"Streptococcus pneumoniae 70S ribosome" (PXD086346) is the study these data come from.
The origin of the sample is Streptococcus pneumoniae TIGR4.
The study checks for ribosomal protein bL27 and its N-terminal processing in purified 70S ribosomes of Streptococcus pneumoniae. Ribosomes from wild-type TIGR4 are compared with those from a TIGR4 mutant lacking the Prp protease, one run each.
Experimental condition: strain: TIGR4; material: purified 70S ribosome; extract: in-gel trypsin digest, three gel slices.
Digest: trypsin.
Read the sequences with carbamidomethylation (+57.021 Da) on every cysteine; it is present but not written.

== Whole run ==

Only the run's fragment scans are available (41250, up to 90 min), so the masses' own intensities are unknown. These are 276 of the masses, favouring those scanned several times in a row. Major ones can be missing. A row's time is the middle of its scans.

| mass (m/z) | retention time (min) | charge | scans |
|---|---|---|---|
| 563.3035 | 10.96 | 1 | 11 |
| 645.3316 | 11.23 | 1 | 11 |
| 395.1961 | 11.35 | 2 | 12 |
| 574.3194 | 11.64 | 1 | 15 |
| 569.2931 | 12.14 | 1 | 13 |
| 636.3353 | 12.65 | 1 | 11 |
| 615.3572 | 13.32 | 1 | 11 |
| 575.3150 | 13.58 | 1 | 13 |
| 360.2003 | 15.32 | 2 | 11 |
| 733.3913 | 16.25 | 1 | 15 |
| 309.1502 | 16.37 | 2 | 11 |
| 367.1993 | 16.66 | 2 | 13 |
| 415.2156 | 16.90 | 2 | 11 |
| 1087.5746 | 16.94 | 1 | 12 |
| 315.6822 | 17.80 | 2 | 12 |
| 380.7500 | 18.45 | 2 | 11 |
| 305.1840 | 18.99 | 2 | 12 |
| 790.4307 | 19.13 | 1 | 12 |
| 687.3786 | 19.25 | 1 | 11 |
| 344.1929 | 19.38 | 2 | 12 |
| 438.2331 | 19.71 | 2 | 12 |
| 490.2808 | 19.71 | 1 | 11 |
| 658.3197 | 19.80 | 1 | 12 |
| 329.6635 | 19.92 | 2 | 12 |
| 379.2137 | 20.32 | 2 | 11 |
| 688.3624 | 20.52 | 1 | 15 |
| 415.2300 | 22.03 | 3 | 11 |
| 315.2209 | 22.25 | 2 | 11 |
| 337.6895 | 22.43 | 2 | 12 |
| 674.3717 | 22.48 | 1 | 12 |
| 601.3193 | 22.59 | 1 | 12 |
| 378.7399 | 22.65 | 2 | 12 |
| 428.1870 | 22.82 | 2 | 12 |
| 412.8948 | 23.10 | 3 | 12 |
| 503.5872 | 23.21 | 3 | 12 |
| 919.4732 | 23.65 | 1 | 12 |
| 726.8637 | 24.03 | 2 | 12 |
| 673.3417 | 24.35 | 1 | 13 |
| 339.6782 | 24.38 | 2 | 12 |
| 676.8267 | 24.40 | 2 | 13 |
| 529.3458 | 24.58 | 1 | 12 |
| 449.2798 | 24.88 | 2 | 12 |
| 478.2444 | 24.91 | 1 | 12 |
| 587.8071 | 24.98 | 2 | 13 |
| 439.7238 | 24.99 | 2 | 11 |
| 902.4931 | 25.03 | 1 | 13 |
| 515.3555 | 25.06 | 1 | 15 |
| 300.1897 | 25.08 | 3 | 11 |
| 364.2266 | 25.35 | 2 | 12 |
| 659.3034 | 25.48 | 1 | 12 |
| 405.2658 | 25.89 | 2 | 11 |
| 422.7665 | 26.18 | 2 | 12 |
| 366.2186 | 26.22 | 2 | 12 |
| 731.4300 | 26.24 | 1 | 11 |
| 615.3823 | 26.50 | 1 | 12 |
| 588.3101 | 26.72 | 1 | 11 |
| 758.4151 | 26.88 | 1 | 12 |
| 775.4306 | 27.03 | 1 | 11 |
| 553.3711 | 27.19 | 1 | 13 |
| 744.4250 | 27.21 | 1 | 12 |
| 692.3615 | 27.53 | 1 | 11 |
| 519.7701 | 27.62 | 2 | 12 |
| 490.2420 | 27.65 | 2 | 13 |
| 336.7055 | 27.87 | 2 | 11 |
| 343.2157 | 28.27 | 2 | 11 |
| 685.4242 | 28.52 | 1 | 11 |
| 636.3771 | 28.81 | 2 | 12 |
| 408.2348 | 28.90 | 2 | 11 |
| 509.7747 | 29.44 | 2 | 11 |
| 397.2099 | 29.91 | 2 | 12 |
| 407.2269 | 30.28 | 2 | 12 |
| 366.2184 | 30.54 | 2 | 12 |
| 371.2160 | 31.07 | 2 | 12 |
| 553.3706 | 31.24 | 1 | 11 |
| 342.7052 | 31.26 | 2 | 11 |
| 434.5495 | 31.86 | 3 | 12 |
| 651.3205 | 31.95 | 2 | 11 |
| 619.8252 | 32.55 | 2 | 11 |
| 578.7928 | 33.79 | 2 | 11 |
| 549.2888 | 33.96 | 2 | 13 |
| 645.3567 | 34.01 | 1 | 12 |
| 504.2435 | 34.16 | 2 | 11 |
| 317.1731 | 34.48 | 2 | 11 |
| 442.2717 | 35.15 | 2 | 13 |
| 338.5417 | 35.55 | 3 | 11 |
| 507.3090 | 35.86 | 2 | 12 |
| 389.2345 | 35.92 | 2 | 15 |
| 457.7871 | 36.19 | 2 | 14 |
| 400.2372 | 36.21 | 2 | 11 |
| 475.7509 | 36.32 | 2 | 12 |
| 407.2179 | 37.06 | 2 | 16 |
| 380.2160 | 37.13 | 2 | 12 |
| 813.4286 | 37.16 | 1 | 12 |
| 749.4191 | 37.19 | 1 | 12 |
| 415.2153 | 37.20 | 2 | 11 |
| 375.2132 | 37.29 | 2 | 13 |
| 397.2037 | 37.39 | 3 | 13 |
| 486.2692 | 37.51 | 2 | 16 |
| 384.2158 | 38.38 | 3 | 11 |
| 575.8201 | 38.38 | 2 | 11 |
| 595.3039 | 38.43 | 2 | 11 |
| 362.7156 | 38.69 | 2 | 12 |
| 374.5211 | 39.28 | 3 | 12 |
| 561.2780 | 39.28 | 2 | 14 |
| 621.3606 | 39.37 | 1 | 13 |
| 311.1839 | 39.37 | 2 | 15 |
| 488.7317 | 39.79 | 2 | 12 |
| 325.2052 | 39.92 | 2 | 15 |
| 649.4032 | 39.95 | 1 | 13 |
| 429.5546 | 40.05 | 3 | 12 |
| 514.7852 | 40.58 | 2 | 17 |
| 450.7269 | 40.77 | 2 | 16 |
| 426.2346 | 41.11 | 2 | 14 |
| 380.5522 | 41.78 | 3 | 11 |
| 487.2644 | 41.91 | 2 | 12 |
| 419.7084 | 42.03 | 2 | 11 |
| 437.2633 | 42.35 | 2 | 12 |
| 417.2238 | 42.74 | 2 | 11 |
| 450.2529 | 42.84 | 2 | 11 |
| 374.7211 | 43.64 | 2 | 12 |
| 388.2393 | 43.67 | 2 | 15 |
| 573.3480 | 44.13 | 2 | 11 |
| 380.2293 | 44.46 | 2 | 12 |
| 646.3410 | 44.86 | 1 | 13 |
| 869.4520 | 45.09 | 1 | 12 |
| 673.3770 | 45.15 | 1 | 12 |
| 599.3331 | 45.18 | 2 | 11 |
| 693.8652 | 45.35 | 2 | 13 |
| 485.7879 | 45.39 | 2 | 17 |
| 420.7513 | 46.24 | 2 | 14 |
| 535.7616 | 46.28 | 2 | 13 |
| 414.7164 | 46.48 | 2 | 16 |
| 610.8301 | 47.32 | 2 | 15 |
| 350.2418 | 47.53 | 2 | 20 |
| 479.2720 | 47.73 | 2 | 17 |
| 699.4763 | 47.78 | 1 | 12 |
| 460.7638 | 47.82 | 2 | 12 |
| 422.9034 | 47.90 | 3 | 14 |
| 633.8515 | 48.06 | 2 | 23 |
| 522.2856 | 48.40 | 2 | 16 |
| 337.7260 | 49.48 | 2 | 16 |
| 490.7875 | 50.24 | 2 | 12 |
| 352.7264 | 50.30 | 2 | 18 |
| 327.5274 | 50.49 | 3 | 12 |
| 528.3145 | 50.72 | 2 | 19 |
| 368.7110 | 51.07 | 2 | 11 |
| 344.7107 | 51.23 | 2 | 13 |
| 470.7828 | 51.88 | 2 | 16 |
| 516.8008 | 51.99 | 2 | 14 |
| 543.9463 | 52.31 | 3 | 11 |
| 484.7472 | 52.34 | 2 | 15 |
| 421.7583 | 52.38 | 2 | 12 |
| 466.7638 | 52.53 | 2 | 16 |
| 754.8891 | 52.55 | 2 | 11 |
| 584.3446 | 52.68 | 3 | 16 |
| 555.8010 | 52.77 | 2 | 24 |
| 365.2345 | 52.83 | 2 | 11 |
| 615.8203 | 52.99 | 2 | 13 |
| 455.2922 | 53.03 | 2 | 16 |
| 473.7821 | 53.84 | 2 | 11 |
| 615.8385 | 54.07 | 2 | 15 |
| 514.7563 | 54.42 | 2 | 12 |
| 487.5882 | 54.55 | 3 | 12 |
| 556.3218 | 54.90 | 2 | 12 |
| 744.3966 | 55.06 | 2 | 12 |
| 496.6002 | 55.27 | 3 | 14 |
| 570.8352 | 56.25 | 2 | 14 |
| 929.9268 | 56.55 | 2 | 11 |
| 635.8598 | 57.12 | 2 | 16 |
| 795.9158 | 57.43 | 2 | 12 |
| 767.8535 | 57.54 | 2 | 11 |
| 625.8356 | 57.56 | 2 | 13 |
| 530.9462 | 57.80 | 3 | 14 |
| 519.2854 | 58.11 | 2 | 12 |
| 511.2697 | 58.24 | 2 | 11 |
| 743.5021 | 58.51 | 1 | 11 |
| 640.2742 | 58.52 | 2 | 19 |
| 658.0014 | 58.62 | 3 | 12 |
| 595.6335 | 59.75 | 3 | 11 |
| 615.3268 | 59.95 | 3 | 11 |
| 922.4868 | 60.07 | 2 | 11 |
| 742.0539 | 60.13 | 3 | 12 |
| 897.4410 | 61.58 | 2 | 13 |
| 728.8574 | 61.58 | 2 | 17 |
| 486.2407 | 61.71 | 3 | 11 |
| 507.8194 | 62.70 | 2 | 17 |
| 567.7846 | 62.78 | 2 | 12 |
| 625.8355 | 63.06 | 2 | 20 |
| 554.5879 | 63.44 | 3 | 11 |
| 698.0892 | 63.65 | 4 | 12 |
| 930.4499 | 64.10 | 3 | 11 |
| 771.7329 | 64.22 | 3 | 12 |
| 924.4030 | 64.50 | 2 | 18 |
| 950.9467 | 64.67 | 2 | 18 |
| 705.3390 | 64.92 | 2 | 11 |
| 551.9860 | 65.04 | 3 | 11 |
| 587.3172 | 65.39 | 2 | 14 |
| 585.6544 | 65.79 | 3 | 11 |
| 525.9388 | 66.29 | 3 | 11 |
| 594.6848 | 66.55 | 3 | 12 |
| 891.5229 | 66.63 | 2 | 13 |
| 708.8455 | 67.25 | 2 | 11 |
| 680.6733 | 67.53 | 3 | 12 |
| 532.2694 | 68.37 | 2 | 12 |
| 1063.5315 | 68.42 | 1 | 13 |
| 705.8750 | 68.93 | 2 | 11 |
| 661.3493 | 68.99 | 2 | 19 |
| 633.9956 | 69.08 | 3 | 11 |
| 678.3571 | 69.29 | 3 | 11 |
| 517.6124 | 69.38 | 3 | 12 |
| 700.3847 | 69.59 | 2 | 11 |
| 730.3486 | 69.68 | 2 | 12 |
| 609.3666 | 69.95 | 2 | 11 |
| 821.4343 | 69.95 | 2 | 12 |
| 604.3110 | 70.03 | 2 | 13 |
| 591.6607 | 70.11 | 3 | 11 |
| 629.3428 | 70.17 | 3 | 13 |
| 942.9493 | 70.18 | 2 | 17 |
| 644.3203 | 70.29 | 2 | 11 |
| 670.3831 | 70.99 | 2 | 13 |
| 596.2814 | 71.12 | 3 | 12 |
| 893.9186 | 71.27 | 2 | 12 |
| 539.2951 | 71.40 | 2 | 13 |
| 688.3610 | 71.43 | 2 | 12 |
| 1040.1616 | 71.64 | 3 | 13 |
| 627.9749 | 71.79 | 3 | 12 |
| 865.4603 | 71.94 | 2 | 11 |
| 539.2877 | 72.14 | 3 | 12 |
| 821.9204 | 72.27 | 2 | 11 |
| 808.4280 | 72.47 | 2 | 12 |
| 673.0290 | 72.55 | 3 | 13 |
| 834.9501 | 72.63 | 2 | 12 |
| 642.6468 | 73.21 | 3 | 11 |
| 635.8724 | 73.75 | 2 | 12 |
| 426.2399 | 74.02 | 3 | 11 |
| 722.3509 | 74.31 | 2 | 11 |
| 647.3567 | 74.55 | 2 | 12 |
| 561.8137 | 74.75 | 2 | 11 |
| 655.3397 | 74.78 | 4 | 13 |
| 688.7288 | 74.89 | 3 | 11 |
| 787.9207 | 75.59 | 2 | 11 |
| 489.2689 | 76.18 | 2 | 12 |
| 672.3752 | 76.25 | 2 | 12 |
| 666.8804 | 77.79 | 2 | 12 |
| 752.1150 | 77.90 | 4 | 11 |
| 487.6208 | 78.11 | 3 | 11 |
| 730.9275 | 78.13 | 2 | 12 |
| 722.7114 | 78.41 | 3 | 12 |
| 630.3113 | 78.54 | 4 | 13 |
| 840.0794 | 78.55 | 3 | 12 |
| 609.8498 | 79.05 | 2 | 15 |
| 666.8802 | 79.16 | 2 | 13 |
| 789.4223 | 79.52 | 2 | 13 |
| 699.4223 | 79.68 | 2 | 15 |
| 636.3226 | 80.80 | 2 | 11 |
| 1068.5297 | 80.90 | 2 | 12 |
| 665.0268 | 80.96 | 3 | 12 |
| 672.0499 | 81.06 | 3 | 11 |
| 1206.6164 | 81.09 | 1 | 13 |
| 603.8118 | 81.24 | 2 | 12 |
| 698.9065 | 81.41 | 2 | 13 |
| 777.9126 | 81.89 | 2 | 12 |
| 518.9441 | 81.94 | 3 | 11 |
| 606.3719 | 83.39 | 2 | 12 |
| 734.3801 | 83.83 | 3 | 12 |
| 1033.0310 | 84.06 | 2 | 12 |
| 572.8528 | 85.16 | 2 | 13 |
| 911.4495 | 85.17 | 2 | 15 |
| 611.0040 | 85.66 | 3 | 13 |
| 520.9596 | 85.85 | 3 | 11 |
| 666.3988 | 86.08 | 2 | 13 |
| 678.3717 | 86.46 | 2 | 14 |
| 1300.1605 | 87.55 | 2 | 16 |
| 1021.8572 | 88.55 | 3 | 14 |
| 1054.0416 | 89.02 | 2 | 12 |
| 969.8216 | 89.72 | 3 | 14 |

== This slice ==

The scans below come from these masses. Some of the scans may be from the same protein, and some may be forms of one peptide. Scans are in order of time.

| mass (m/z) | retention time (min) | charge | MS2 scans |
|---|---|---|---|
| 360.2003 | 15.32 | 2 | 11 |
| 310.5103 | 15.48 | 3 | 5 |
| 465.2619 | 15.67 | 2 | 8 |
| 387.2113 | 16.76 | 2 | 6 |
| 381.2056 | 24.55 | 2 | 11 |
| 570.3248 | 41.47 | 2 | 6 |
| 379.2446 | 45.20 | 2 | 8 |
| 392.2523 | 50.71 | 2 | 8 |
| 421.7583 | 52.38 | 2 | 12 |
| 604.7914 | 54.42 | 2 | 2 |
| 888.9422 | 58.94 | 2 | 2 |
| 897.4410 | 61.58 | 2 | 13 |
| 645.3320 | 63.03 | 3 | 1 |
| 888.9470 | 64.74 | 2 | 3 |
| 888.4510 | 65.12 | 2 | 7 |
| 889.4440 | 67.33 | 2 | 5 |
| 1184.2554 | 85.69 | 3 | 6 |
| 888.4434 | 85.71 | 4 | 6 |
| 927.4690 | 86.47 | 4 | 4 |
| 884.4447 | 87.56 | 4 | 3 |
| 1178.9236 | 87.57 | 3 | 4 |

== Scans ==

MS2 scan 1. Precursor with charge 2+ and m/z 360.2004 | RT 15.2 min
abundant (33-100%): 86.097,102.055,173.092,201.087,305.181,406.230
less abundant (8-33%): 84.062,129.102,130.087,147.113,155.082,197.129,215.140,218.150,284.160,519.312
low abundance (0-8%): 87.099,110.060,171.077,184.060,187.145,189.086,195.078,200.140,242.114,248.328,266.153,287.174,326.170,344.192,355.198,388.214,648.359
Labelled peaks: y1 +K 147.113; y2 +A 218.150; y3 +S 305.181; y4 +T 406.230; y5 +I 519.312; y6 +E 648.359; b2 +AE 201.087; y1-H2O 129.102; y1-NH3 130.087; y2-H2O 200.140; y3-H2O 287.174; y4-H2O 388.214; a2 173.092; int TS-H2O 171.077; int IT-CO 187.145; int TS 189.086; int IT-H2O 197.129; int IT 215.140; imm L/I 86.097; imm E 102.055; imm L/I iso1 87.099
Putative peptide: AEITSAK
Reliability: 0.99
Source protein: Large ribosomal subunit protein uL22 (rplV, P61182)

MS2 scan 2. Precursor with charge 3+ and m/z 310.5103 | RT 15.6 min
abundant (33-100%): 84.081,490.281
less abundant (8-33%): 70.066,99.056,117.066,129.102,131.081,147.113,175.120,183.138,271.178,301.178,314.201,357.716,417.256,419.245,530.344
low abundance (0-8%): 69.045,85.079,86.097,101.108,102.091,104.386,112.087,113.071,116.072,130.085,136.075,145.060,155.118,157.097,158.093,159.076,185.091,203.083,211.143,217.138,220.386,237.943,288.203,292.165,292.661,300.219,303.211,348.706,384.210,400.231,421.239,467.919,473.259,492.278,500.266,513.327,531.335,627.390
Labelled peaks: y1 +R 175.120; y2 +K 303.211; y3 +N 417.256; y4 +I 530.344; y5 +P 627.390; y5 2+ 314.201; y6 2+ +S 357.716; b2 +GS 145.060; y1-NH3 158.093; y3-NH3 400.231; y6-H2O 2+ 348.706; a2 117.066; imm P 70.066; imm K-NH3 84.081; imm L/I 86.097; imm K 101.108; imm R-NH3 112.087
Putative peptide: GSASPINKR
Reliability: 0.99
Source protein: Large ribosomal subunit protein uL22 (rplV, P61182)

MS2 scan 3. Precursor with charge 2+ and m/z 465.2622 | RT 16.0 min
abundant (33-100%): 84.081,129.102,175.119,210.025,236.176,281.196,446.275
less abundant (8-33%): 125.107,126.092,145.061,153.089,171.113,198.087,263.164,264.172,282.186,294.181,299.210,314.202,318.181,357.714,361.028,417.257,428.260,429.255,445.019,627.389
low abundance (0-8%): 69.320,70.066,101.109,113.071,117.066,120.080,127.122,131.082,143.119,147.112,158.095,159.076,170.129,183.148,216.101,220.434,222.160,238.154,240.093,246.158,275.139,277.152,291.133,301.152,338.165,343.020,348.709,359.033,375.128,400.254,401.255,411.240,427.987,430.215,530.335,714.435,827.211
Same neutral mass as scan 2, in a different charge state and at about the same time. Shared peaks include scan 2's b2, y1, y3, y4, y5, y5 2+ and y6 2+.
Labelled peaks: y1 +R 175.119; y3 +NK 417.257; y4 +I 530.335; y5 +P 627.389; y5 2+ 314.202; y6 +S 714.435; y6 2+ 357.714; b2 +GS 145.061; b3 +A 216.101; y1-NH3 158.095; y6-H2O 2+ 348.709; b3-H2O 198.087; a2 117.066; imm P 70.066; imm K-NH3 84.081; imm K 101.109
Putative peptide: GSASPINKR
Reliability: 0.99
Source protein: Large ribosomal subunit protein uL22 (rplV, P61182)

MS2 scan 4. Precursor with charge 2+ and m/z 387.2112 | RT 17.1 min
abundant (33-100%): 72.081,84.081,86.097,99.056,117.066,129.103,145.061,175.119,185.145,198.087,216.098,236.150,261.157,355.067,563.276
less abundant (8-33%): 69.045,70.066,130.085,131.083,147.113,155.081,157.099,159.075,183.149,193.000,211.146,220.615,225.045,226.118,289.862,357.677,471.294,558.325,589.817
Compared with scan 2, this peptide measures about 156.10 Da lighter. Recurring here: that scan's b2. Moved by the same mass, divided by the ion's charge: scan 2's y2 to 147.113 (y1 here), y3 to 261.157 (y2 here), y5 to 471.294 (y4 here), y5 2+ to 236.150 (y4 2+ here).
Labelled peaks: y1 +K 147.113; y2 +N 261.157; y4 +PI 471.294; y4 2+ 236.150; y5 +S 558.325; b2 +GS 145.061; b3 +A 216.098; y1-H2O 129.103; y1-NH3 130.085; b3-H2O 198.087; a2 117.066; int SA-CO 131.083; int SA 159.075; int PI-CO 183.149; int PI 211.146; imm P 70.066; imm K-NH3 84.081; imm L/I 86.097
Putative peptide: GSASPINK
Reliability: 0.99
Source protein: Large ribosomal subunit protein uL22 (rplV, P61182)

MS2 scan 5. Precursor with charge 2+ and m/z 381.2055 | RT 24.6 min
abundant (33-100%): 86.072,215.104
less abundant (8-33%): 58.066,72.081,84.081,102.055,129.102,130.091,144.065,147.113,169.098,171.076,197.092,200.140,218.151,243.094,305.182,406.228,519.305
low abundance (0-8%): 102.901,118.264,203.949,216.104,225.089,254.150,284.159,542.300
Compared with scan 1, the neutral mass is about 42.01 Da heavier. Shared peaks include scan 1's y1, y2, y3, y4 and y5. Moved by the same mass: scan 1's b2 to 243.094.
Labelled peaks: y1 +K 147.113; y2 +A 218.151; y3 +S 305.182; y4 +T 406.228; y5 +I 519.305; b2 +(ac)-AE 243.094; y1-H2O 129.102; y2-H2O 200.140; b2-H2O 225.089; a2 215.104; imm K-NH3 84.081; imm E 102.055
Putative peptide: (ac)-AEITSAK
Reliability: 0.99
Source protein: Large ribosomal subunit protein uL22 (rplV, P61182)

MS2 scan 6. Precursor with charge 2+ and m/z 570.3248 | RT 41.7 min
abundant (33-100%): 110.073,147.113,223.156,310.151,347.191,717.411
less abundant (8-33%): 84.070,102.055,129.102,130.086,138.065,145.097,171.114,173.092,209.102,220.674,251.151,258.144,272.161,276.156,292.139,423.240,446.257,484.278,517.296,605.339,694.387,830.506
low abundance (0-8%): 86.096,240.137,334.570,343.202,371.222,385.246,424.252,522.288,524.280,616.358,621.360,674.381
Labelled peaks: y1 +K 147.113; y2 +E 276.156; y3 +A 347.191; y4 +V 446.257; y5 +A 517.296; y6 +V 616.358; y7 +T 717.411; y8 +I 830.506; y9 2+ +H 484.278; b2 +TA 173.092; b3 +H 310.151; b4 +I 423.240; b5 +T 524.280; b7 +VA 694.387; y1-H2O 129.102; y1-NH3 130.086; y2-H2O 258.144; b3-H2O 292.139; b6-H2O 605.339; a2 145.097; int VA 171.114; int AH 209.102; int HI-CO 223.156; int HI 251.151; int TVA 272.161; int ITVA 385.246; imm L/I 86.096; imm E 102.055; imm H 110.073
Putative peptide: TAHITVAVAEK
Reliability: 0.99
Source protein: Large ribosomal subunit protein uL22 (rplV, P61182)

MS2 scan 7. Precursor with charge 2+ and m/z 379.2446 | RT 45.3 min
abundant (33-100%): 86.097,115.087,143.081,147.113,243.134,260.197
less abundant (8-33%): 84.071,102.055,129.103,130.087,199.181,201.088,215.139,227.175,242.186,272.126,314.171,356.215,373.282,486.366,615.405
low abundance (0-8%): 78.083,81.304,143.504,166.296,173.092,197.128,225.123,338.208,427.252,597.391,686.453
Labelled peaks: y1 +K 147.113; y2 +L 260.197; y3 +I 373.282; y4 +I 486.366; y5 +E 615.405; y6 +A 686.453; b2 +AA 143.081; b3 +E 272.126; y1-H2O 129.103; y1-NH3 130.087; y2-H2O 242.186; y5-H2O 597.391; a2 115.087; int AE-CO 173.092; int II-CO 199.181; int AE 201.088; int EI-CO 215.139; int EI-H2O 225.123; int II 227.175; int EI 243.134; int AEI 314.171; imm L/I 86.097; imm E 102.055
Putative peptide: AAEIILK
Reliability: 0.99
Source protein: Large ribosomal subunit protein uL22 (rplV, P61182)

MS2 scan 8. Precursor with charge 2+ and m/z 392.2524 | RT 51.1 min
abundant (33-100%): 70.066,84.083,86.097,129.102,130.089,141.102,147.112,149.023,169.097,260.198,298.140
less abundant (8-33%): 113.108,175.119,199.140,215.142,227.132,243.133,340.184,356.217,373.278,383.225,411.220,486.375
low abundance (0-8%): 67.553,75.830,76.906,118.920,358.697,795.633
Relative to scan 7, this peptide measures about 26.02 Da heavier. Shared peaks include scan 7's y1, y2, y3 and y4. Moved by the same mass: that scan's b2 to 169.097, b3 to 298.140.
Labelled peaks: y1 +K 147.112; y2 +L 260.198; y3 +I 373.278; y4 +I 486.375; b2 +(+26)-AA 169.097; b3 +E 298.140; b4 +I 411.220; y1-H2O 129.102; y1-NH3 130.089; a1 70.066; a2 141.102; int EI 243.133; int EII 356.217; imm L/I 86.097
Putative peptide: (+26)-AAEIILK
Reliability: 0.90
Source protein: Large ribosomal subunit protein uL22 (rplV, P61182)

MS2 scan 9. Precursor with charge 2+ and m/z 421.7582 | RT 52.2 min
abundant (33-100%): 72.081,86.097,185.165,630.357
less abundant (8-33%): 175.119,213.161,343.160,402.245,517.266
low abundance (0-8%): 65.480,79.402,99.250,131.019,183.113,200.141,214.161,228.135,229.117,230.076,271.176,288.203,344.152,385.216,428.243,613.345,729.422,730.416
Labelled peaks: y1 +R 175.119; y2 +I 288.203; y3 +N 402.245; y4 +D 517.266; y5 +L 630.357; y6 +V 729.422; b2 +LV 213.161; y2-NH3 271.176; y3-NH3 385.216; a2 185.165; int NI-CO 200.141; int NI 228.135; int LD 229.117; int DN 230.076; int LDN 343.160; imm V 72.081; imm L/I 86.097
Putative peptide: LVLDNIR
Reliability: 0.99
Source protein: Large ribosomal subunit protein uL22 (rplV, P61182)

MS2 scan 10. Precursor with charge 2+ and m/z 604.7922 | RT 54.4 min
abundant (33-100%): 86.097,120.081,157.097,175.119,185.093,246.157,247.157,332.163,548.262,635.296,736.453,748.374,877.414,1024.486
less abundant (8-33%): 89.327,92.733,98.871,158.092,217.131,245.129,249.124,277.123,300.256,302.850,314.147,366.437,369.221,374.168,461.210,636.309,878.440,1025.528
Labelled peaks: y1 +R 175.119; y5 548.262; y6 +S 635.296; y7 +L 748.374; y8 +E 877.414; y9 +F 1024.486; b2 +SP 185.093; b3 +F 332.163; b4 +E 461.210; y1-NH3 158.092; b3-H2O 314.147; a2 157.097; int PF 245.129; imm L/I 86.097; imm F 120.081
Putative peptide: SPFELSGGQMR
Reliability: 0.99
Source protein: Energy-coupling factor transporter ATP-binding protein EcfA2 (ecfA2, Q97N51)

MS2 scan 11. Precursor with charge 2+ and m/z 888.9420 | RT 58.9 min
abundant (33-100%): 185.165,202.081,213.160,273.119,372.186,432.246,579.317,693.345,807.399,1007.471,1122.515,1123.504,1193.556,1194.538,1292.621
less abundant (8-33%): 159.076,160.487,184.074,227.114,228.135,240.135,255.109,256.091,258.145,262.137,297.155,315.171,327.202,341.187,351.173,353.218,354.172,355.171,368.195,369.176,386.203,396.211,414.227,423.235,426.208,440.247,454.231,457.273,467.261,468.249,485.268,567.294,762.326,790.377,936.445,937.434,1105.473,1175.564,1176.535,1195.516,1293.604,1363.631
Labelled peaks: y2 +DK 262.137; y4 +GL 432.246; y5 +F 579.317; y6 +N 693.345; y7 +N 807.399; y8 +E 936.445; y9 +A 1007.471; y10 +N(deam) 1122.515; y11 +A 1193.556; y12 +V 1292.621; y13 +A 1363.631; b2 +VL 213.160; b3 +N 327.202; b4 +S 414.227; b5 +A 485.268; y7-NH3 790.377; y10-NH3 1105.473; y11-NH3 1176.535; b5-H2O 467.261; b5-NH3 468.249; a2 185.165; int SA 159.076; int NS 202.081; int LN 228.135; int SAV-H2O 240.135; int NSA-H2O 255.109; int SAV 258.145; int NSA 273.119; int NSAV 372.186; int LNSA 386.203
Putative peptide: VLNSAVAN(deam)AENNFGLDK
Reliability: 0.98
Source protein: Large ribosomal subunit protein uL22 (rplV, P61182)

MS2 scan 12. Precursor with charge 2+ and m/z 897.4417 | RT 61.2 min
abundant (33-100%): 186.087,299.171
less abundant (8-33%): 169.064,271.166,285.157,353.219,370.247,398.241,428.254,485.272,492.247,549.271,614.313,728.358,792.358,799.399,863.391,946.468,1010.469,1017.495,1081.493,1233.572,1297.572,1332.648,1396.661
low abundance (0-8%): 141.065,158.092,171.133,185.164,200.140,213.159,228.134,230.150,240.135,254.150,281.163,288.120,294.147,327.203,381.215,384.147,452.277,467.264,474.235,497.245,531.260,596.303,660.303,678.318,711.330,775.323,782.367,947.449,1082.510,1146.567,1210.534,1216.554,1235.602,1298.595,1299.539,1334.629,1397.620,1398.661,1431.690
Labelled peaks: y2 +M(ox)K 294.147; y4 +PT 492.247; y5 +G 549.271; y6 +E 678.318; y7 +N 792.358; y8 +A 863.391; y9 +F 1010.469; y10 +A 1081.493; y11 +E 1210.534; y12 +S 1297.572; y13 +V 1396.661; b2 +AN 186.087; b3 +L 299.171; b4 +V 398.241; y2-CH4SO 230.150; y4-CH4SO 428.254; y4-H2O 474.235; y5-CH4SO 485.272; y5-H2O 531.260; y6-CH4SO 614.313; y6-H2O 660.303; y7-CH4SO 728.358; y7-NH3 775.323; y8-CH4SO 799.399; y9-CH4SO 946.468; y10-CH4SO 1017.495; y12-CH4SO 1233.572; y13-CH4SO 1332.648; b2-NH3 169.064; b3-H2O 281.163; b4-NH3 381.215; a2 158.092; a4 370.247; int LV-CO 185.164; int NL-CO 200.140; int LV 213.159; int NL 228.134; int SEA 288.120; int NLV 327.203
Putative peptide: ANLVVSEAFANEGPTM(ox)K
Reliability: 0.99
Source protein: Large ribosomal subunit protein uL22 (rplV, P61182)

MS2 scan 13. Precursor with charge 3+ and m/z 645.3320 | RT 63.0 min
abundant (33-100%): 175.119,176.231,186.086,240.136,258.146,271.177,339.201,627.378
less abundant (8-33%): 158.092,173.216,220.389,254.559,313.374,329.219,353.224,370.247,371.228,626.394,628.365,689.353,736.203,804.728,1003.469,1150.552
Labelled peaks: y1 +R 175.119; y10 1150.552; b2 +AN 186.086; a2 158.092; a3 271.177
Putative peptide: ANLVVSEAFANEGPTMKR
Reliability: 0.60
Source protein: Large ribosomal subunit protein uL22 (rplV, P61182), if the peptide is right

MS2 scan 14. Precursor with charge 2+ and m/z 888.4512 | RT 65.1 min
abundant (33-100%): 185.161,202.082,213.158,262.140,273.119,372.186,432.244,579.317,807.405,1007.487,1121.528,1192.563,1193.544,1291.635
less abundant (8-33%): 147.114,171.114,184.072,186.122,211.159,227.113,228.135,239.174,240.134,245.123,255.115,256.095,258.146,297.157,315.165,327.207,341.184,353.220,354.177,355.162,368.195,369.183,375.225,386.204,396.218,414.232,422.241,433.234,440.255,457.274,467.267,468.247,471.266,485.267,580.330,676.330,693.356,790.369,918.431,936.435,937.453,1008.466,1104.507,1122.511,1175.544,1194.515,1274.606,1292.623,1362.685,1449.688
Relative to scan 11, this peptide measures about 0.98 Da lighter. Recurring here: scan 11's b5, y2, y4, y5, y6, y7, y8 and y9. Moved by the same mass: scan 11's y10 to 1121.528, y11 to 1192.563, y12 to 1291.635.
Labelled peaks: y1 +K 147.114; y2 +D 262.140; y3 +L 375.225; y4 +G 432.244; y5 +F 579.317; y6 +N 693.356; y7 +N 807.405; y8 +E 936.435; y9 +A 1007.487; y10 +N 1121.528; y11 +A 1192.563; y12 +V 1291.635; y13 +A 1362.685; y14 +S 1449.688; b2 +VL 213.158; b3 +N 327.207; b4 +S 414.232; b5 +A 485.267; y6-NH3 676.330; y7-NH3 790.369; y8-H2O 918.431; y10-NH3 1104.507; y11-NH3 1175.544; y12-NH3 1274.606; b4-H2O 396.218; b5-H2O 467.267; b5-NH3 468.247; int AV 171.114; int NS-H2O 184.072; int NS 202.082; int LN 228.135; int SAV-H2O 240.134; int SAV 258.146; int NSA 273.119; int LNS-H2O 297.157; int LNS 315.165; int LNSA 386.204
Putative peptide: VLNSAVANAENNFGLDK
Reliability: 0.99
Source protein: Large ribosomal subunit protein uL22 (rplV, P61182)

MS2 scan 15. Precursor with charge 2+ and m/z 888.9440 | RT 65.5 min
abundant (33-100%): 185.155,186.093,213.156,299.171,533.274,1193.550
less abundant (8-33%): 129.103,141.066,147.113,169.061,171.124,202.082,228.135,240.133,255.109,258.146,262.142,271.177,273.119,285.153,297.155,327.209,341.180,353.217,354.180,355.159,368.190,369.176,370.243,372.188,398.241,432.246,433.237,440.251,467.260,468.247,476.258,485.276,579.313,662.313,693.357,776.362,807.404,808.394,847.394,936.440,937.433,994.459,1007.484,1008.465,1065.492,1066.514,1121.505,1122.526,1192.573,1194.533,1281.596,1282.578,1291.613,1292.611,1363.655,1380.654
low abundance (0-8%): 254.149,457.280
The same precursor as scan 11, but 7 min later. Recurring here: scan 11's y6, y7, y8, y9, y10, y11, y12 and y13.
Labelled peaks: y1 +K 147.113; y2 +D 262.142; y4 +GL 432.246; y5 +F 579.313; y6 +N 693.357; y7 +N 807.404; y8 +E 936.440; y9 +A 1007.484; y10 +N(deam) 1122.526; y11 +A 1193.550; y12 +V 1292.611; y13 +A 1363.655; b2 +VL 213.156; b3 +N 327.209; b5 +SA 485.276; y1-H2O 129.103; b5-H2O 467.260; b5-NH3 468.247; b11-H2O 1066.514; a5 457.280; int SAV-H2O 240.133; int NSA-H2O 255.109; int SAV 258.146; int NSA 273.119; int NSAV 372.188
Putative peptide: VLNSAVAN(deam)AENNFGLDK
Reliability: 0.50
Not ruled out: VLNSAVANAEN(deam)NFGLDK (0.40)
Source protein: Large ribosomal subunit protein uL22 (rplV, P61182)

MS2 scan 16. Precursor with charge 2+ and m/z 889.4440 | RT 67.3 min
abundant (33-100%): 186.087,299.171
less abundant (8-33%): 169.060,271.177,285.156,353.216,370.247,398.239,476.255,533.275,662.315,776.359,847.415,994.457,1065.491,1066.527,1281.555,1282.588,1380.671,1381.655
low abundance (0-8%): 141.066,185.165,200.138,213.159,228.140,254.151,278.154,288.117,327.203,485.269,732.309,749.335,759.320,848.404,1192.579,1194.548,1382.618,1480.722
Compared with scan 12, this peptide measures about 16.00 Da lighter. The peaks in common include scan 12's b2, b3 and b4. Shifted by that mass: that scan's y2 to 278.154, y4 to 476.255, y5 to 533.275, y6 to 662.315, y7 to 776.359.
Labelled peaks: y2 +MK 278.154; y4 +PT 476.255; y5 +G 533.275; y6 +E 662.315; y7 +N 776.359; y8 +A 847.415; y9 +F 994.457; y10 +A 1065.491; y11 +E 1194.548; y12 +S 1281.555; y13 +V 1380.671; b2 +AN 186.087; b3 +L 299.171; b4 +V 398.239; y7-NH3 759.320; b2-NH3 169.060; b14-H2O 1381.655; a3 271.177; a4 370.247; int LV-CO 185.165; int LV 213.159; int SEA 288.117; int NLV 327.203
Putative peptide: ANLVVSEAFANEGPTMK
Reliability: 0.99
Source protein: Large ribosomal subunit protein uL22 (rplV, P61182)

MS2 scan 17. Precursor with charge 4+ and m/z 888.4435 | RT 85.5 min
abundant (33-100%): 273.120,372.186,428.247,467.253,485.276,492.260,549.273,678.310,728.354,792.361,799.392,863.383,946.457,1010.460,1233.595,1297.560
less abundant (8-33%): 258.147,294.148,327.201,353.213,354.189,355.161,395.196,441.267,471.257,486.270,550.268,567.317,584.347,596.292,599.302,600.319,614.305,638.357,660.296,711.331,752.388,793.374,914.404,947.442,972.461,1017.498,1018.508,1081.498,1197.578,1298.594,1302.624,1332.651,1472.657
Relative to scan 12, this peptide measures about 1756.88 Da heavier. The peaks in common include scan 12's y2, y5, y6, y7, y8, y9, y10 and y12.
Labelled peaks: y2 +M(ox)K 294.148; y3 +T 395.196; y5 +GP 549.273; y6 +E 678.310; y7 +N 792.361; y8 +A 863.383; y9 +F 1010.460; y10 +A 1081.498; y12 +SE 1297.560; b3 +VLN 327.201; b5 +SA 485.276; b6 +V 584.347; b12 1197.578; y4-CH4SO 428.247; y6-H2O 660.296; y7-CH4SO 728.354; y8-CH4SO 799.392; y9-CH4SO 946.457; y10-CH4SO 1017.498; y13-CH4SO 1332.651; b5-H2O 467.253; b6-NH3 567.317; b7-NH3 638.357; b8-NH3 752.388; int NSA 273.120; int NSAV 372.186; y10-CH4SO iso1 1018.508
Putative peptide: VLNSAVANAENNFGLDKANLVVSEAFANEGPTM(ox)K
Reliability: 0.90
Source protein: Large ribosomal subunit protein uL22 (rplV, P61182)

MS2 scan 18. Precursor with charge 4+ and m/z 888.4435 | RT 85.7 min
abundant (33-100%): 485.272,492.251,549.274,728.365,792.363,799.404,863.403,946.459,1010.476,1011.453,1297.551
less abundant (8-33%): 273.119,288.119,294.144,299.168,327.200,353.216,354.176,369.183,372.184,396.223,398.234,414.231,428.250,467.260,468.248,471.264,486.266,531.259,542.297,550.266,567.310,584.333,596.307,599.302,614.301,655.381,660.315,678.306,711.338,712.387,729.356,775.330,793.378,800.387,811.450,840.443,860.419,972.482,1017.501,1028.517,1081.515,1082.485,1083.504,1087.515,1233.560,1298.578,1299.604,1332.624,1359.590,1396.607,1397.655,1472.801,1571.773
Same precursor as scan 17 and at about the same time. Recurring here: scan 17's y2, y5, y6, y7, y8, y9, y10 and y12.
Labelled peaks: y2 +M(ox)K 294.144; y4 +PT 492.251; y5 +G 549.274; y6 +E 678.306; y7 +N 792.363; y8 +A 863.403; y9 +F 1010.476; y10 +A 1081.515; y12 +SE 1297.551; b3 +VLN 327.200; b4 +S 414.231; b5 +A 485.272; b6 +V 584.333; b7 +A 655.381; b9 +NA 840.443; b20 2+ 1028.517; y4-CH4SO 428.250; y5-H2O 531.259; y6-H2O 660.315; y7-NH3 775.330; y9-CH4SO 946.459; y10-CH4SO 1017.501; b4-H2O 396.223; b5-H2O 467.260; b5-NH3 468.248; b6-NH3 567.310; int NSA 273.119; int SEA 288.119; int ANL 299.168; int NSAV 372.184
Putative peptide: VLNSAVANAENNFGLDKANLVVSEAFANEGPTM(ox)K
Reliability: 0.90
Source protein: Large ribosomal subunit protein uL22 (rplV, P61182)

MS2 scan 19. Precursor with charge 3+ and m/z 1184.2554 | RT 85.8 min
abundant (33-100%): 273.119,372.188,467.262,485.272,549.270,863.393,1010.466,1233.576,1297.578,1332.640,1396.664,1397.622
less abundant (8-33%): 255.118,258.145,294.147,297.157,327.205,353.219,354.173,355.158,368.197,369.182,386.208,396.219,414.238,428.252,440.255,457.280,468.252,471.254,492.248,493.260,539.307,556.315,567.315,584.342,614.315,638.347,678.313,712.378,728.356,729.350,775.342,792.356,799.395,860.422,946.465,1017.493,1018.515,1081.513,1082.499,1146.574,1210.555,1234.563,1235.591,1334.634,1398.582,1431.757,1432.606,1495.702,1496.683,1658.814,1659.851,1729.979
Same neutral mass as scan 17, in a different charge state and at about the same time. Recurring here: that scan's y2, y5, y6, y7, y8, y9, y10 and y12.
Labelled peaks: y2 +M(ox)K 294.147; y4 +PT 492.248; y5 +G 549.270; y6 +E 678.313; y7 +N 792.356; y8 +A 863.393; y9 +F 1010.466; y10 +A 1081.513; y11 +E 1210.555; y12 +S 1297.578; y13 +V 1396.664; y14 +V 1495.702; b3 +VLN 327.205; b4 +S 414.238; b5 +A 485.272; b6 +V 584.342; y4-CH4SO 428.252; y6-CH4SO 614.315; y7-CH4SO 728.356; y7-NH3 775.342; y8-CH4SO 799.395; y9-CH4SO 946.465; y12-CH4SO 1233.576; y13-CH4SO 1332.640; b4-H2O 396.219; b5-H2O 467.262; b5-NH3 468.252; b6-NH3 567.315; b7-NH3 638.347; a5 457.280; int SAV 258.145; int NSA 273.119; int NSAV 372.188
Putative peptide: VLNSAVANAENNFGLDKANLVVSEAFANEGPTM(ox)K
Reliability: 0.90
Source protein: Large ribosomal subunit protein uL22 (rplV, P61182)

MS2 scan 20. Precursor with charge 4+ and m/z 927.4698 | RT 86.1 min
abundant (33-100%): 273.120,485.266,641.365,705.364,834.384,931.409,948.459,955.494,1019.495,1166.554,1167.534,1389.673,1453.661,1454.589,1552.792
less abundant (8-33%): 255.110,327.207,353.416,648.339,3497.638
Compared with scan 17, this peptide measures about 156.11 Da heavier. Shared peaks include that scan's b3 and b5. Shifted by that mass: that scan's y5 to 705.364 (y6 here), y7 to 948.459 (y8 here), y8 to 1019.495 (y9 here), y9 to 1166.554 (y10 here), y12 to 1453.661 (y13 here).
Labelled peaks: y5 648.339; y6 +G 705.364; y8 +NE 948.459; y9 +A 1019.495; y10 +F 1166.554; y13 +SEA 1453.661; b3 +VLN 327.207; b5 +SA 485.266; y6-CH4SO 641.365; y8-NH3 931.409; y9-CH4SO 955.494; y13-CH4SO 1389.673
Putative peptide: VLNSAVANAENNFGLDKANLVVSEAFANEGPTM(ox)KR
Reliability: 0.60
Source protein: Large ribosomal subunit protein uL22 (rplV, P61182), if the peptide is right

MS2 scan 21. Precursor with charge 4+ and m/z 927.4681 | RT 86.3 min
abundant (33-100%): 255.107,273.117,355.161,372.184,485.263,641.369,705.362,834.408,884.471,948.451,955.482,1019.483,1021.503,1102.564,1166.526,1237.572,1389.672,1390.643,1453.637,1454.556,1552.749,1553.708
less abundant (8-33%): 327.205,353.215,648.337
Compared with scan 17, the neutral mass is about 156.10 Da heavier. Recurring here: that scan's b3 and b5. Moved by the same mass: that scan's y5 to 705.362 (y6 here), y6 to 834.408 (y7 here), y7 to 948.451 (y8 here), y8 to 1019.483 (y9 here), y10 to 1237.572 (y11 here).
Labelled peaks: y5 648.337; y6 +G 705.362; y7 +E 834.408; y8 +N 948.451; y9 +A 1019.483; y11 +AF 1237.572; y13 +SE 1453.637; y14 +V 1552.749; b3 +VLN 327.205; b5 +SA 485.263; y6-CH4SO 641.369; y10-CH4SO 1102.564; y13-CH4SO 1389.672; y29-NH3 2+ 1553.708; int NSA-H2O 255.107; int NSA 273.117; int NSAV 372.184
Putative peptide: VLNSAVANAENNFGLDKANLVVSEAFANEGPTM(ox)KR
Reliability: 0.60
Source protein: Large ribosomal subunit protein uL22 (rplV, P61182), if the peptide is right

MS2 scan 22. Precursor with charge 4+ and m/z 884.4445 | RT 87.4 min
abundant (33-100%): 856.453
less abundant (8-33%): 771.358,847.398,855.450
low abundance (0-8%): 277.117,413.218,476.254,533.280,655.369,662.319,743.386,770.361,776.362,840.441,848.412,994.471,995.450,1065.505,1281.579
Against scan 19, the neutral mass is about 16.00 Da lighter. Shifted by that mass: that scan's y4 to 476.254, y5 to 533.280, y6 to 662.319, y7 to 776.362, y8 to 847.398.
Labelled peaks: y4 476.254; y5 +G 533.280; y6 +E 662.319; y7 +N 776.362; y8 +A 847.398; y9 +F 994.471; y10 +A 1065.505; y12 +SE 1281.579
Putative peptide: VLNSAVANAENNFGLDKANLVVSEAFANEGPTMK
Reliability: 0.90
Source protein: Large ribosomal subunit protein uL22 (rplV, P61182)

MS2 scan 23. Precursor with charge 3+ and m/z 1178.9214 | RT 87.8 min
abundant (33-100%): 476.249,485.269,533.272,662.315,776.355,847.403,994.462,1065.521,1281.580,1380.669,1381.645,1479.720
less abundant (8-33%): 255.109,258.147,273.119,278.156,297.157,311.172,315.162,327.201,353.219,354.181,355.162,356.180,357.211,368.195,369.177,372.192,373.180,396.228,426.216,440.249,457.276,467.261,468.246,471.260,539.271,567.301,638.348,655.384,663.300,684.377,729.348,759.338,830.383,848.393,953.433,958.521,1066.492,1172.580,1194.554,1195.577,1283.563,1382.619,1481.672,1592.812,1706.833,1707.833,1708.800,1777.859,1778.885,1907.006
Same neutral mass as scan 22, at another charge and at about the same time. Shared peaks include scan 22's y4, y5, y6, y7, y8, y9, y10 and y12.
Labelled peaks: y2 +MK 278.156; y4 +PT 476.249; y5 +G 533.272; y6 +E 662.315; y7 +N 776.355; y8 +A 847.403; y9 +F 994.462; y10 +A 1065.521; y11 +E 1194.554; y12 +S 1281.580; y13 +V 1380.669; y14 +V 1479.720; y15 +L 1592.812; y16 +N 1706.833; y17 +A 1777.859; b3 +VLN 327.201; b5 +SA 485.269; b7 +VA 655.384; y7-NH3 759.338; y8-NH3 830.383; b4-H2O 396.228; b5-H2O 467.261; b5-NH3 468.246; b7-NH3 638.348; a5 457.276; int NSA-H2O 255.109; int SAV 258.147; int NSA 273.119; int LDK 357.211; y16 iso1 1707.833
Putative peptide: VLNSAVANAENNFGLDKANLVVSEAFANEGPTMK
Reliability: 0.99
Source protein: Large ribosomal subunit protein uL22 (rplV, P61182)

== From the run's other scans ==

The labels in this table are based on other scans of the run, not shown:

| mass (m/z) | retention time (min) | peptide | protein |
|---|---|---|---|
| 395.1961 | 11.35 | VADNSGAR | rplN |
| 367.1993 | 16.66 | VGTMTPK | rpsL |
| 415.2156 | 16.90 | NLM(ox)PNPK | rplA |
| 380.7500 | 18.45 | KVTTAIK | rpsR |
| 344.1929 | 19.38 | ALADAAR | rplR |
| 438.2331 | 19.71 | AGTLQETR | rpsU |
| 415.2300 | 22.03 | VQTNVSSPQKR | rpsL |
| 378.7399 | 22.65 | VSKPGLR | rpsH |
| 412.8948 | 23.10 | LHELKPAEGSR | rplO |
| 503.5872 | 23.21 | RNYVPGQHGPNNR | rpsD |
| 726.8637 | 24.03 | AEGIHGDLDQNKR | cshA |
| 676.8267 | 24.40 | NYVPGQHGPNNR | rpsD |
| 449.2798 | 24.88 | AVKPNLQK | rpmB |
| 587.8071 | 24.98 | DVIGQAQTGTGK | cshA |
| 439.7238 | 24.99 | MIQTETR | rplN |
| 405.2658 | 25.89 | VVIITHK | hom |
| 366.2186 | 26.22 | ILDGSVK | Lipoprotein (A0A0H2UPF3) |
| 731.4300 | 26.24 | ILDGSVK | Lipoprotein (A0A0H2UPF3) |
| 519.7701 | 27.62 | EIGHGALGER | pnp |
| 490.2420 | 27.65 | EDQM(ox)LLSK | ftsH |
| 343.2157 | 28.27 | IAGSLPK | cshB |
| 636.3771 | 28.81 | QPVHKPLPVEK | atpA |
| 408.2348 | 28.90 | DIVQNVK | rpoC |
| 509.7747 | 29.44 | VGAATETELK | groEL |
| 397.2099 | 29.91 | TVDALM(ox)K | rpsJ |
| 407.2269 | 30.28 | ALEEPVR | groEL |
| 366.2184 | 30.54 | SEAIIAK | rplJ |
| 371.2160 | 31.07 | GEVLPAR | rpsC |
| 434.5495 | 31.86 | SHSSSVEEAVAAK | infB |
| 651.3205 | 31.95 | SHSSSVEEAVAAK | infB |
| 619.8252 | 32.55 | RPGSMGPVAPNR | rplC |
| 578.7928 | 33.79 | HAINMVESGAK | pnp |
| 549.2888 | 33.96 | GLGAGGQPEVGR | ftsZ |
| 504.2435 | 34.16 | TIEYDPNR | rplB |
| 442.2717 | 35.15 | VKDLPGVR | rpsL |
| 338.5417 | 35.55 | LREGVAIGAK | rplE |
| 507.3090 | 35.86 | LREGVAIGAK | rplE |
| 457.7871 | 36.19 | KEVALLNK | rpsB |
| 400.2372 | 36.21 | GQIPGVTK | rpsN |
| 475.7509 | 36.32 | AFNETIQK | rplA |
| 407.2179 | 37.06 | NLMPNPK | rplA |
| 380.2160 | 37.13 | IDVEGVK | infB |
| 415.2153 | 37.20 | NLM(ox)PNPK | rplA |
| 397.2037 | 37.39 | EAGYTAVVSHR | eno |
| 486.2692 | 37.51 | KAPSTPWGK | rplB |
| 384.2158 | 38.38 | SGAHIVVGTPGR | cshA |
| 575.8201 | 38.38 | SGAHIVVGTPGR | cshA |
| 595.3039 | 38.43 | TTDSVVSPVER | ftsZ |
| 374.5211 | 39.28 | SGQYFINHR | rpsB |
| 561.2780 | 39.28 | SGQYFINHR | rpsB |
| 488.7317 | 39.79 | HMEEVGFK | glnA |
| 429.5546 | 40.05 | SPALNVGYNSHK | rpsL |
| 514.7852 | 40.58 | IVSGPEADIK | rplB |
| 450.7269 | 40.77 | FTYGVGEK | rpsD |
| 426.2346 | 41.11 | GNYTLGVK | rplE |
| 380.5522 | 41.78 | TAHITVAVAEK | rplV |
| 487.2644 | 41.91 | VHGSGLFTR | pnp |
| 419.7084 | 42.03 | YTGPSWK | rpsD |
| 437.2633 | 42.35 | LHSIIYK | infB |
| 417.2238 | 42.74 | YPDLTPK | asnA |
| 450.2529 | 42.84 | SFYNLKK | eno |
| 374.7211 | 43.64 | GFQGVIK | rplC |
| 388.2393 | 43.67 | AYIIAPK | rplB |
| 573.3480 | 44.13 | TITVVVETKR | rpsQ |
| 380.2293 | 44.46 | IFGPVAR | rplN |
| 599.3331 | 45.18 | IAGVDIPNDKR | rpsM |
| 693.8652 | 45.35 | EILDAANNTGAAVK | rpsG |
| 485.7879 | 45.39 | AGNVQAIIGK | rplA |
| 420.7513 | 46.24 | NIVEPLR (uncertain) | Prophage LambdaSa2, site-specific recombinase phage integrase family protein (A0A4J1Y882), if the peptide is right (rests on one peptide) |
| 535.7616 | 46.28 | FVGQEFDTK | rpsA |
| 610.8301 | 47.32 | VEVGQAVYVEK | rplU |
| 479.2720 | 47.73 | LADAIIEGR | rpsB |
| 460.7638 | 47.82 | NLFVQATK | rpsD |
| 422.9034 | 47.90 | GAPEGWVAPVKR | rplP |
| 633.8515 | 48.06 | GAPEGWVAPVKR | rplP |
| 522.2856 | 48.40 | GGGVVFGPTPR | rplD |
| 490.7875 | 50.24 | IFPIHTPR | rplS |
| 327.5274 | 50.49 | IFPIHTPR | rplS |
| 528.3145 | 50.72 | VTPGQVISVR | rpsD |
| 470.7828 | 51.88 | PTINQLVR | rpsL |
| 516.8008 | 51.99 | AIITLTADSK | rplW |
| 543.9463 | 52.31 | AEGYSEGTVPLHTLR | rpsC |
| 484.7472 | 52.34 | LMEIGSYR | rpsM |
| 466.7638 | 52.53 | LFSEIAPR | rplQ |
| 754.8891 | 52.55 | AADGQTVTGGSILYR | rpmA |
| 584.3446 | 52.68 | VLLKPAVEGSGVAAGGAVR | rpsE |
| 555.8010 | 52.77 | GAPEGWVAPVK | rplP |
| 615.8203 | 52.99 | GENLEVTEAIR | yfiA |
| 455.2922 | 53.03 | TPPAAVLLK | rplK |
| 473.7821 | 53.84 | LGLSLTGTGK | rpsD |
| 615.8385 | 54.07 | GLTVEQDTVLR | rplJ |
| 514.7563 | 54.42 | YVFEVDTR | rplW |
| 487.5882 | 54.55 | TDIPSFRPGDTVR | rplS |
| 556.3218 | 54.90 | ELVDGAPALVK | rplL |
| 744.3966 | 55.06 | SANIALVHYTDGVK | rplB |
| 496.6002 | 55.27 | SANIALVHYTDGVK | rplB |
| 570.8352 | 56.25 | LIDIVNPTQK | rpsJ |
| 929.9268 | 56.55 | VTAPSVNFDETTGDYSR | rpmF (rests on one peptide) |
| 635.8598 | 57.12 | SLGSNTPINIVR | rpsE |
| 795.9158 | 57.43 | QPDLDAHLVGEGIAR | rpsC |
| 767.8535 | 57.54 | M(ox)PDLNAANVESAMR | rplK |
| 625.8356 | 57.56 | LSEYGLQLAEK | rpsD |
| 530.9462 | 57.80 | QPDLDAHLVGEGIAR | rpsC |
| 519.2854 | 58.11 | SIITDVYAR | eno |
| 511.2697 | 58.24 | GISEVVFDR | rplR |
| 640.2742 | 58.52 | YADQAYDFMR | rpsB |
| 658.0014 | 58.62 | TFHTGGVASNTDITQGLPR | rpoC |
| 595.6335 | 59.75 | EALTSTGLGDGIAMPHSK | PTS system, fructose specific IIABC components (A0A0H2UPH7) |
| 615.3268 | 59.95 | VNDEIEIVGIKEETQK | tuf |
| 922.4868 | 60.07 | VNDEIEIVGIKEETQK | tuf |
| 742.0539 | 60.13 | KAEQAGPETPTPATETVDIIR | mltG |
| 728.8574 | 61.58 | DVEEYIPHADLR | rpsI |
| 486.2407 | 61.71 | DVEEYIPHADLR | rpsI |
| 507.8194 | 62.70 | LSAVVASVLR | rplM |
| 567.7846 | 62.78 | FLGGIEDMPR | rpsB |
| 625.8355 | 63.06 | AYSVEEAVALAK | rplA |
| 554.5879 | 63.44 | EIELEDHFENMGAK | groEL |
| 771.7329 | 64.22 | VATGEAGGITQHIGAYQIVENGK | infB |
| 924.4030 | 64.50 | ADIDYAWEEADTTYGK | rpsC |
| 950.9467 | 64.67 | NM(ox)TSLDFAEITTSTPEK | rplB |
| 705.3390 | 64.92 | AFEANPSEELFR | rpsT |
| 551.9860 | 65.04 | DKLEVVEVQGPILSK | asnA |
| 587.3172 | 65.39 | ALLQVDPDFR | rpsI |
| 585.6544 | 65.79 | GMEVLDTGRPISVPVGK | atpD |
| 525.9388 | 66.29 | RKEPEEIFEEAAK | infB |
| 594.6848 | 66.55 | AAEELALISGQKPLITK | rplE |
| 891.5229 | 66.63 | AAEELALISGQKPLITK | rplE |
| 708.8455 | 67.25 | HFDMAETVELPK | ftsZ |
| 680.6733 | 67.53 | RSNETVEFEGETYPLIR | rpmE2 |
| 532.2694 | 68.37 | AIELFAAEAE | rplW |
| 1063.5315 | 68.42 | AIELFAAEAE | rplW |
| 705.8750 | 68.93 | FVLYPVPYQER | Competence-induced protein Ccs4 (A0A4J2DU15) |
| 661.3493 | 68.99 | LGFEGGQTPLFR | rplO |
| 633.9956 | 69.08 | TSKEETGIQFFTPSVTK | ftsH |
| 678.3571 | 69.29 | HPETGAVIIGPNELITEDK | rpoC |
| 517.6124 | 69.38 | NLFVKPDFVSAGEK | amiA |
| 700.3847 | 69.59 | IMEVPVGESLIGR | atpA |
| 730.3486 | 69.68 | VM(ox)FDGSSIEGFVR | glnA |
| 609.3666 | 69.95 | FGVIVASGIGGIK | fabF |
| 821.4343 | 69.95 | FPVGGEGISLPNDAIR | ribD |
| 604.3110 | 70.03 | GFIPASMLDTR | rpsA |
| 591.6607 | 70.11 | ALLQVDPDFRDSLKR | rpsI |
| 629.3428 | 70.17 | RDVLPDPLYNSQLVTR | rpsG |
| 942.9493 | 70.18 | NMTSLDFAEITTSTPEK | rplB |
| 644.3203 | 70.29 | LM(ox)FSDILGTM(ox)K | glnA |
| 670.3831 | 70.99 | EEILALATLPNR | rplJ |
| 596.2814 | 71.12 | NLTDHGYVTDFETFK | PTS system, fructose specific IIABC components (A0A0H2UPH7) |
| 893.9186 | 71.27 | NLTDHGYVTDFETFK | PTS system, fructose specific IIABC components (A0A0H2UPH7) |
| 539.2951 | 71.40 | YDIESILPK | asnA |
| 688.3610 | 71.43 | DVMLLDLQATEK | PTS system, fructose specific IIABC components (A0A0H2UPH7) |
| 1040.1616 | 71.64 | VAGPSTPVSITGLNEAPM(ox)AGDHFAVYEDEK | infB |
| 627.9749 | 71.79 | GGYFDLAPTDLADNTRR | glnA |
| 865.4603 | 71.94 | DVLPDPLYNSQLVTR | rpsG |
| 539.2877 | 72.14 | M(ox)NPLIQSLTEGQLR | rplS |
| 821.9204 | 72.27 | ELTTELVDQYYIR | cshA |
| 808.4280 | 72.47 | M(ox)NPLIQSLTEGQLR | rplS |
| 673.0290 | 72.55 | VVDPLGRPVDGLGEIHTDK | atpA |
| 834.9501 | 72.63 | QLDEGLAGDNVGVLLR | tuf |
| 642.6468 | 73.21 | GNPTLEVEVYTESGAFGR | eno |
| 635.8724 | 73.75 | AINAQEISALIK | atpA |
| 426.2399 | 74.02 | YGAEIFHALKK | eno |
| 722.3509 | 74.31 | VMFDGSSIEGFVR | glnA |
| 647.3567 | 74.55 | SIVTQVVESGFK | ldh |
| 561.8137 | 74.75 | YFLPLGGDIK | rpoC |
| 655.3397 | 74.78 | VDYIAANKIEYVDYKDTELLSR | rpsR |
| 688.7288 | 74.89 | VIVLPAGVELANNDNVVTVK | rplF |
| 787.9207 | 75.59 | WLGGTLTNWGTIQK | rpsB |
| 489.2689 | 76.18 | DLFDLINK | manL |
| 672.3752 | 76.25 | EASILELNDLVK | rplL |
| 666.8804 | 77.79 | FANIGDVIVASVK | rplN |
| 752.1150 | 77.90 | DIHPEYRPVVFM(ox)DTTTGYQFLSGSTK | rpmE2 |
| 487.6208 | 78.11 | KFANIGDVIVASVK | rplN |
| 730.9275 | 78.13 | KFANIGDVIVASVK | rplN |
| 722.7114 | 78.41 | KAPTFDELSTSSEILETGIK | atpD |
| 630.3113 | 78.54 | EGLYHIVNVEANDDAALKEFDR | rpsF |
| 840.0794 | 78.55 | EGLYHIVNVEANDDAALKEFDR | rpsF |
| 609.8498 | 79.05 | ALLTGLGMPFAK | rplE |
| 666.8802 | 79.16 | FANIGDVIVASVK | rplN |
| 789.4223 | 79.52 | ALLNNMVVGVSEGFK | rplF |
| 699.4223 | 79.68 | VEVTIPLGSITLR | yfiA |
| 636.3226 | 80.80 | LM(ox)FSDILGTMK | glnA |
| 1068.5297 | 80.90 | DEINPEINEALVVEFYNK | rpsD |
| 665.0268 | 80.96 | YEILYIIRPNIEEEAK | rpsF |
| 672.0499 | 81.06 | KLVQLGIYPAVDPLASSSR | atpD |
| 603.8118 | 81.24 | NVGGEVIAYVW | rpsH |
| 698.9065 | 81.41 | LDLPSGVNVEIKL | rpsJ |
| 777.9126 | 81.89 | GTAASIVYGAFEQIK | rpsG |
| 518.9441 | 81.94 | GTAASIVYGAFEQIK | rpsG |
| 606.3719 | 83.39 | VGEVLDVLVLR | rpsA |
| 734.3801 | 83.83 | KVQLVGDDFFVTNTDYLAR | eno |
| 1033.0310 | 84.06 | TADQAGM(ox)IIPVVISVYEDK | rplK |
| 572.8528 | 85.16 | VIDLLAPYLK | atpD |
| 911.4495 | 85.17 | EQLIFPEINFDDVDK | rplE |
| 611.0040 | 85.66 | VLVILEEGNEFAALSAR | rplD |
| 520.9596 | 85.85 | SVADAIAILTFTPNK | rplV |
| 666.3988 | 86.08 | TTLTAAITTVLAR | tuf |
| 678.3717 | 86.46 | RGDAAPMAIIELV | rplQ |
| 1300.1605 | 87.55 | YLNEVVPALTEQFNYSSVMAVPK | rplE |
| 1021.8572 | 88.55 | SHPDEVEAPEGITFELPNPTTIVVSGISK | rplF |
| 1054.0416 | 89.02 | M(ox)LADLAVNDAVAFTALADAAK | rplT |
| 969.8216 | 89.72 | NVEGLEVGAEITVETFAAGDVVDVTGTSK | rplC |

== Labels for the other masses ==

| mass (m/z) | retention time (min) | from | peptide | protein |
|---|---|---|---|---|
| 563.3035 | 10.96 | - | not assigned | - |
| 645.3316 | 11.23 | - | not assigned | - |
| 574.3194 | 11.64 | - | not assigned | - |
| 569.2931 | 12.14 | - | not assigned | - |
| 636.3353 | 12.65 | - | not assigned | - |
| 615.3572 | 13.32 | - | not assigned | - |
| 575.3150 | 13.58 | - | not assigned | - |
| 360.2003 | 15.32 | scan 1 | AEITSAK | rplV |
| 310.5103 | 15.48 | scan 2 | GSASPINKR | rplV |
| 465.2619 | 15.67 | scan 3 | GSASPINKR | rplV |
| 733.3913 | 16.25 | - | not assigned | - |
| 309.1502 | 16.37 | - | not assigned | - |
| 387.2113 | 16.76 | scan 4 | GSASPINK | rplV |
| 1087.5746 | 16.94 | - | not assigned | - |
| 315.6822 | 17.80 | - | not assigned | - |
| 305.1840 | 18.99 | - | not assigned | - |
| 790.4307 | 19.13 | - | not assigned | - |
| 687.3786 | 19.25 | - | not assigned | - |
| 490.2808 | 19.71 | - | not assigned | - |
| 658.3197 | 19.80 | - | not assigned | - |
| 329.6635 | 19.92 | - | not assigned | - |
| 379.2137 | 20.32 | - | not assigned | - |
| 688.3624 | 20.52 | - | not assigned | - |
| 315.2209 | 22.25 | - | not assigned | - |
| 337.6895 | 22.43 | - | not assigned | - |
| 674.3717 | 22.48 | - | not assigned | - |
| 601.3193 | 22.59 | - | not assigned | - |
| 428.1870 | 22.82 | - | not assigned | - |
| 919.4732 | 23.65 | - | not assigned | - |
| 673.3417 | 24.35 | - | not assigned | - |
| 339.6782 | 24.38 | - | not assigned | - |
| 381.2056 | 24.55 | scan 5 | (ac)-AEITSAK | rplV |
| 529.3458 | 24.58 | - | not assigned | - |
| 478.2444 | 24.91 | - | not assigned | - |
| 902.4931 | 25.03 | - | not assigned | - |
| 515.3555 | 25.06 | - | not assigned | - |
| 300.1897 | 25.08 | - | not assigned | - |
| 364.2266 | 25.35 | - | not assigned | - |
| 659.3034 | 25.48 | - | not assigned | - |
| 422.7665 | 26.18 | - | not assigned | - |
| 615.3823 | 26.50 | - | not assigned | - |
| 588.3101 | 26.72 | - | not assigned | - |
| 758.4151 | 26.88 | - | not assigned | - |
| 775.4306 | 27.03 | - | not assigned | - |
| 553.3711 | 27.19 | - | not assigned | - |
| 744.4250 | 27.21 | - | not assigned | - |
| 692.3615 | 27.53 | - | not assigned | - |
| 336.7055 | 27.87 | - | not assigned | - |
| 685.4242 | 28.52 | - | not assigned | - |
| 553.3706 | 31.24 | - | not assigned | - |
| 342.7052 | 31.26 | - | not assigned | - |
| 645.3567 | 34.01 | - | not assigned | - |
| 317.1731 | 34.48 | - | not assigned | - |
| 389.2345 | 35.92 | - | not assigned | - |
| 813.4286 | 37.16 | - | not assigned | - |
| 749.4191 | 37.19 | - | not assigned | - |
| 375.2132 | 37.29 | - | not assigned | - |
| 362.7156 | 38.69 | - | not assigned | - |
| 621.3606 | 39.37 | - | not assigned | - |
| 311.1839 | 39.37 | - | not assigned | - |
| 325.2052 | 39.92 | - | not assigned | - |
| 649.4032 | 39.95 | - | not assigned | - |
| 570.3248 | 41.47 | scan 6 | TAHITVAVAEK | rplV |
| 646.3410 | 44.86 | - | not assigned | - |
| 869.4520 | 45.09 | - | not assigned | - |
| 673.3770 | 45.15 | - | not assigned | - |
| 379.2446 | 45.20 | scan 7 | AAEIILK | rplV |
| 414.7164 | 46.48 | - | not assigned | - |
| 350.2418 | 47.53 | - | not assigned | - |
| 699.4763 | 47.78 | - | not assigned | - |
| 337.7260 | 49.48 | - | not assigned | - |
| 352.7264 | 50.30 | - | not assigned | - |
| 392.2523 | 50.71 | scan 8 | (+26)-AAEIILK | rplV |
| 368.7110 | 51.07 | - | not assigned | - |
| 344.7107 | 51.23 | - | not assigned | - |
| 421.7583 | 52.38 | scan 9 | LVLDNIR | rplV |
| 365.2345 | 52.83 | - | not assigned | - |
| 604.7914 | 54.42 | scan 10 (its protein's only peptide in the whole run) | SPFELSGGQMR | ecfA2 (rests on one peptide) |
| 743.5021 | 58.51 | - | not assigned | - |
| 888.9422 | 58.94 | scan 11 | VLNSAVAN(deam)AENNFGLDK | rplV |
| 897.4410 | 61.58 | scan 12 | ANLVVSEAFANEGPTM(ox)K | rplV |
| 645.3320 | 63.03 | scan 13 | ANLVVSEAFANEGPTMKR (uncertain) | rplV, if the peptide is right |
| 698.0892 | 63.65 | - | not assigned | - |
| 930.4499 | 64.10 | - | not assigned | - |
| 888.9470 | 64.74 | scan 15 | VLNSAVAN(deam)AENNFGLDK (site uncertain) | rplV |
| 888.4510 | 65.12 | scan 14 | VLNSAVANAENNFGLDK | rplV |
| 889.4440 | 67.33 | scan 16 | ANLVVSEAFANEGPTMK | rplV |
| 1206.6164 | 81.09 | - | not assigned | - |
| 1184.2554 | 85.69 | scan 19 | VLNSAVANAENNFGLDKANLVVSEAFANEGPTM(ox)K | rplV |
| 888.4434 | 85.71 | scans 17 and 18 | VLNSAVANAENNFGLDKANLVVSEAFANEGPTM(ox)K | rplV |
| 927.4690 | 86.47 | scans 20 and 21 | VLNSAVANAENNFGLDKANLVVSEAFANEGPTM(ox)KR (uncertain) | rplV, if the peptide is right |
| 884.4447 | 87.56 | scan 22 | VLNSAVANAENNFGLDKANLVVSEAFANEGPTMK | rplV |
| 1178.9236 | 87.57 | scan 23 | VLNSAVANAENNFGLDKANLVVSEAFANEGPTMK | rplV |

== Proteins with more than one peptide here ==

- Scans 1, 2, 3, 4, 5, 6, 7, 8, 9, 11, 12, 14, 15, 16, 17, 18, 19, 22 and 23: 9 peptides of Large ribosomal subunit protein uL22 (rplV, P61182). These scans cover residues 2-8, 23-29, 47-87 and 95-114 of its 114 residues. Scans 13, 20 and 21 may belong here too.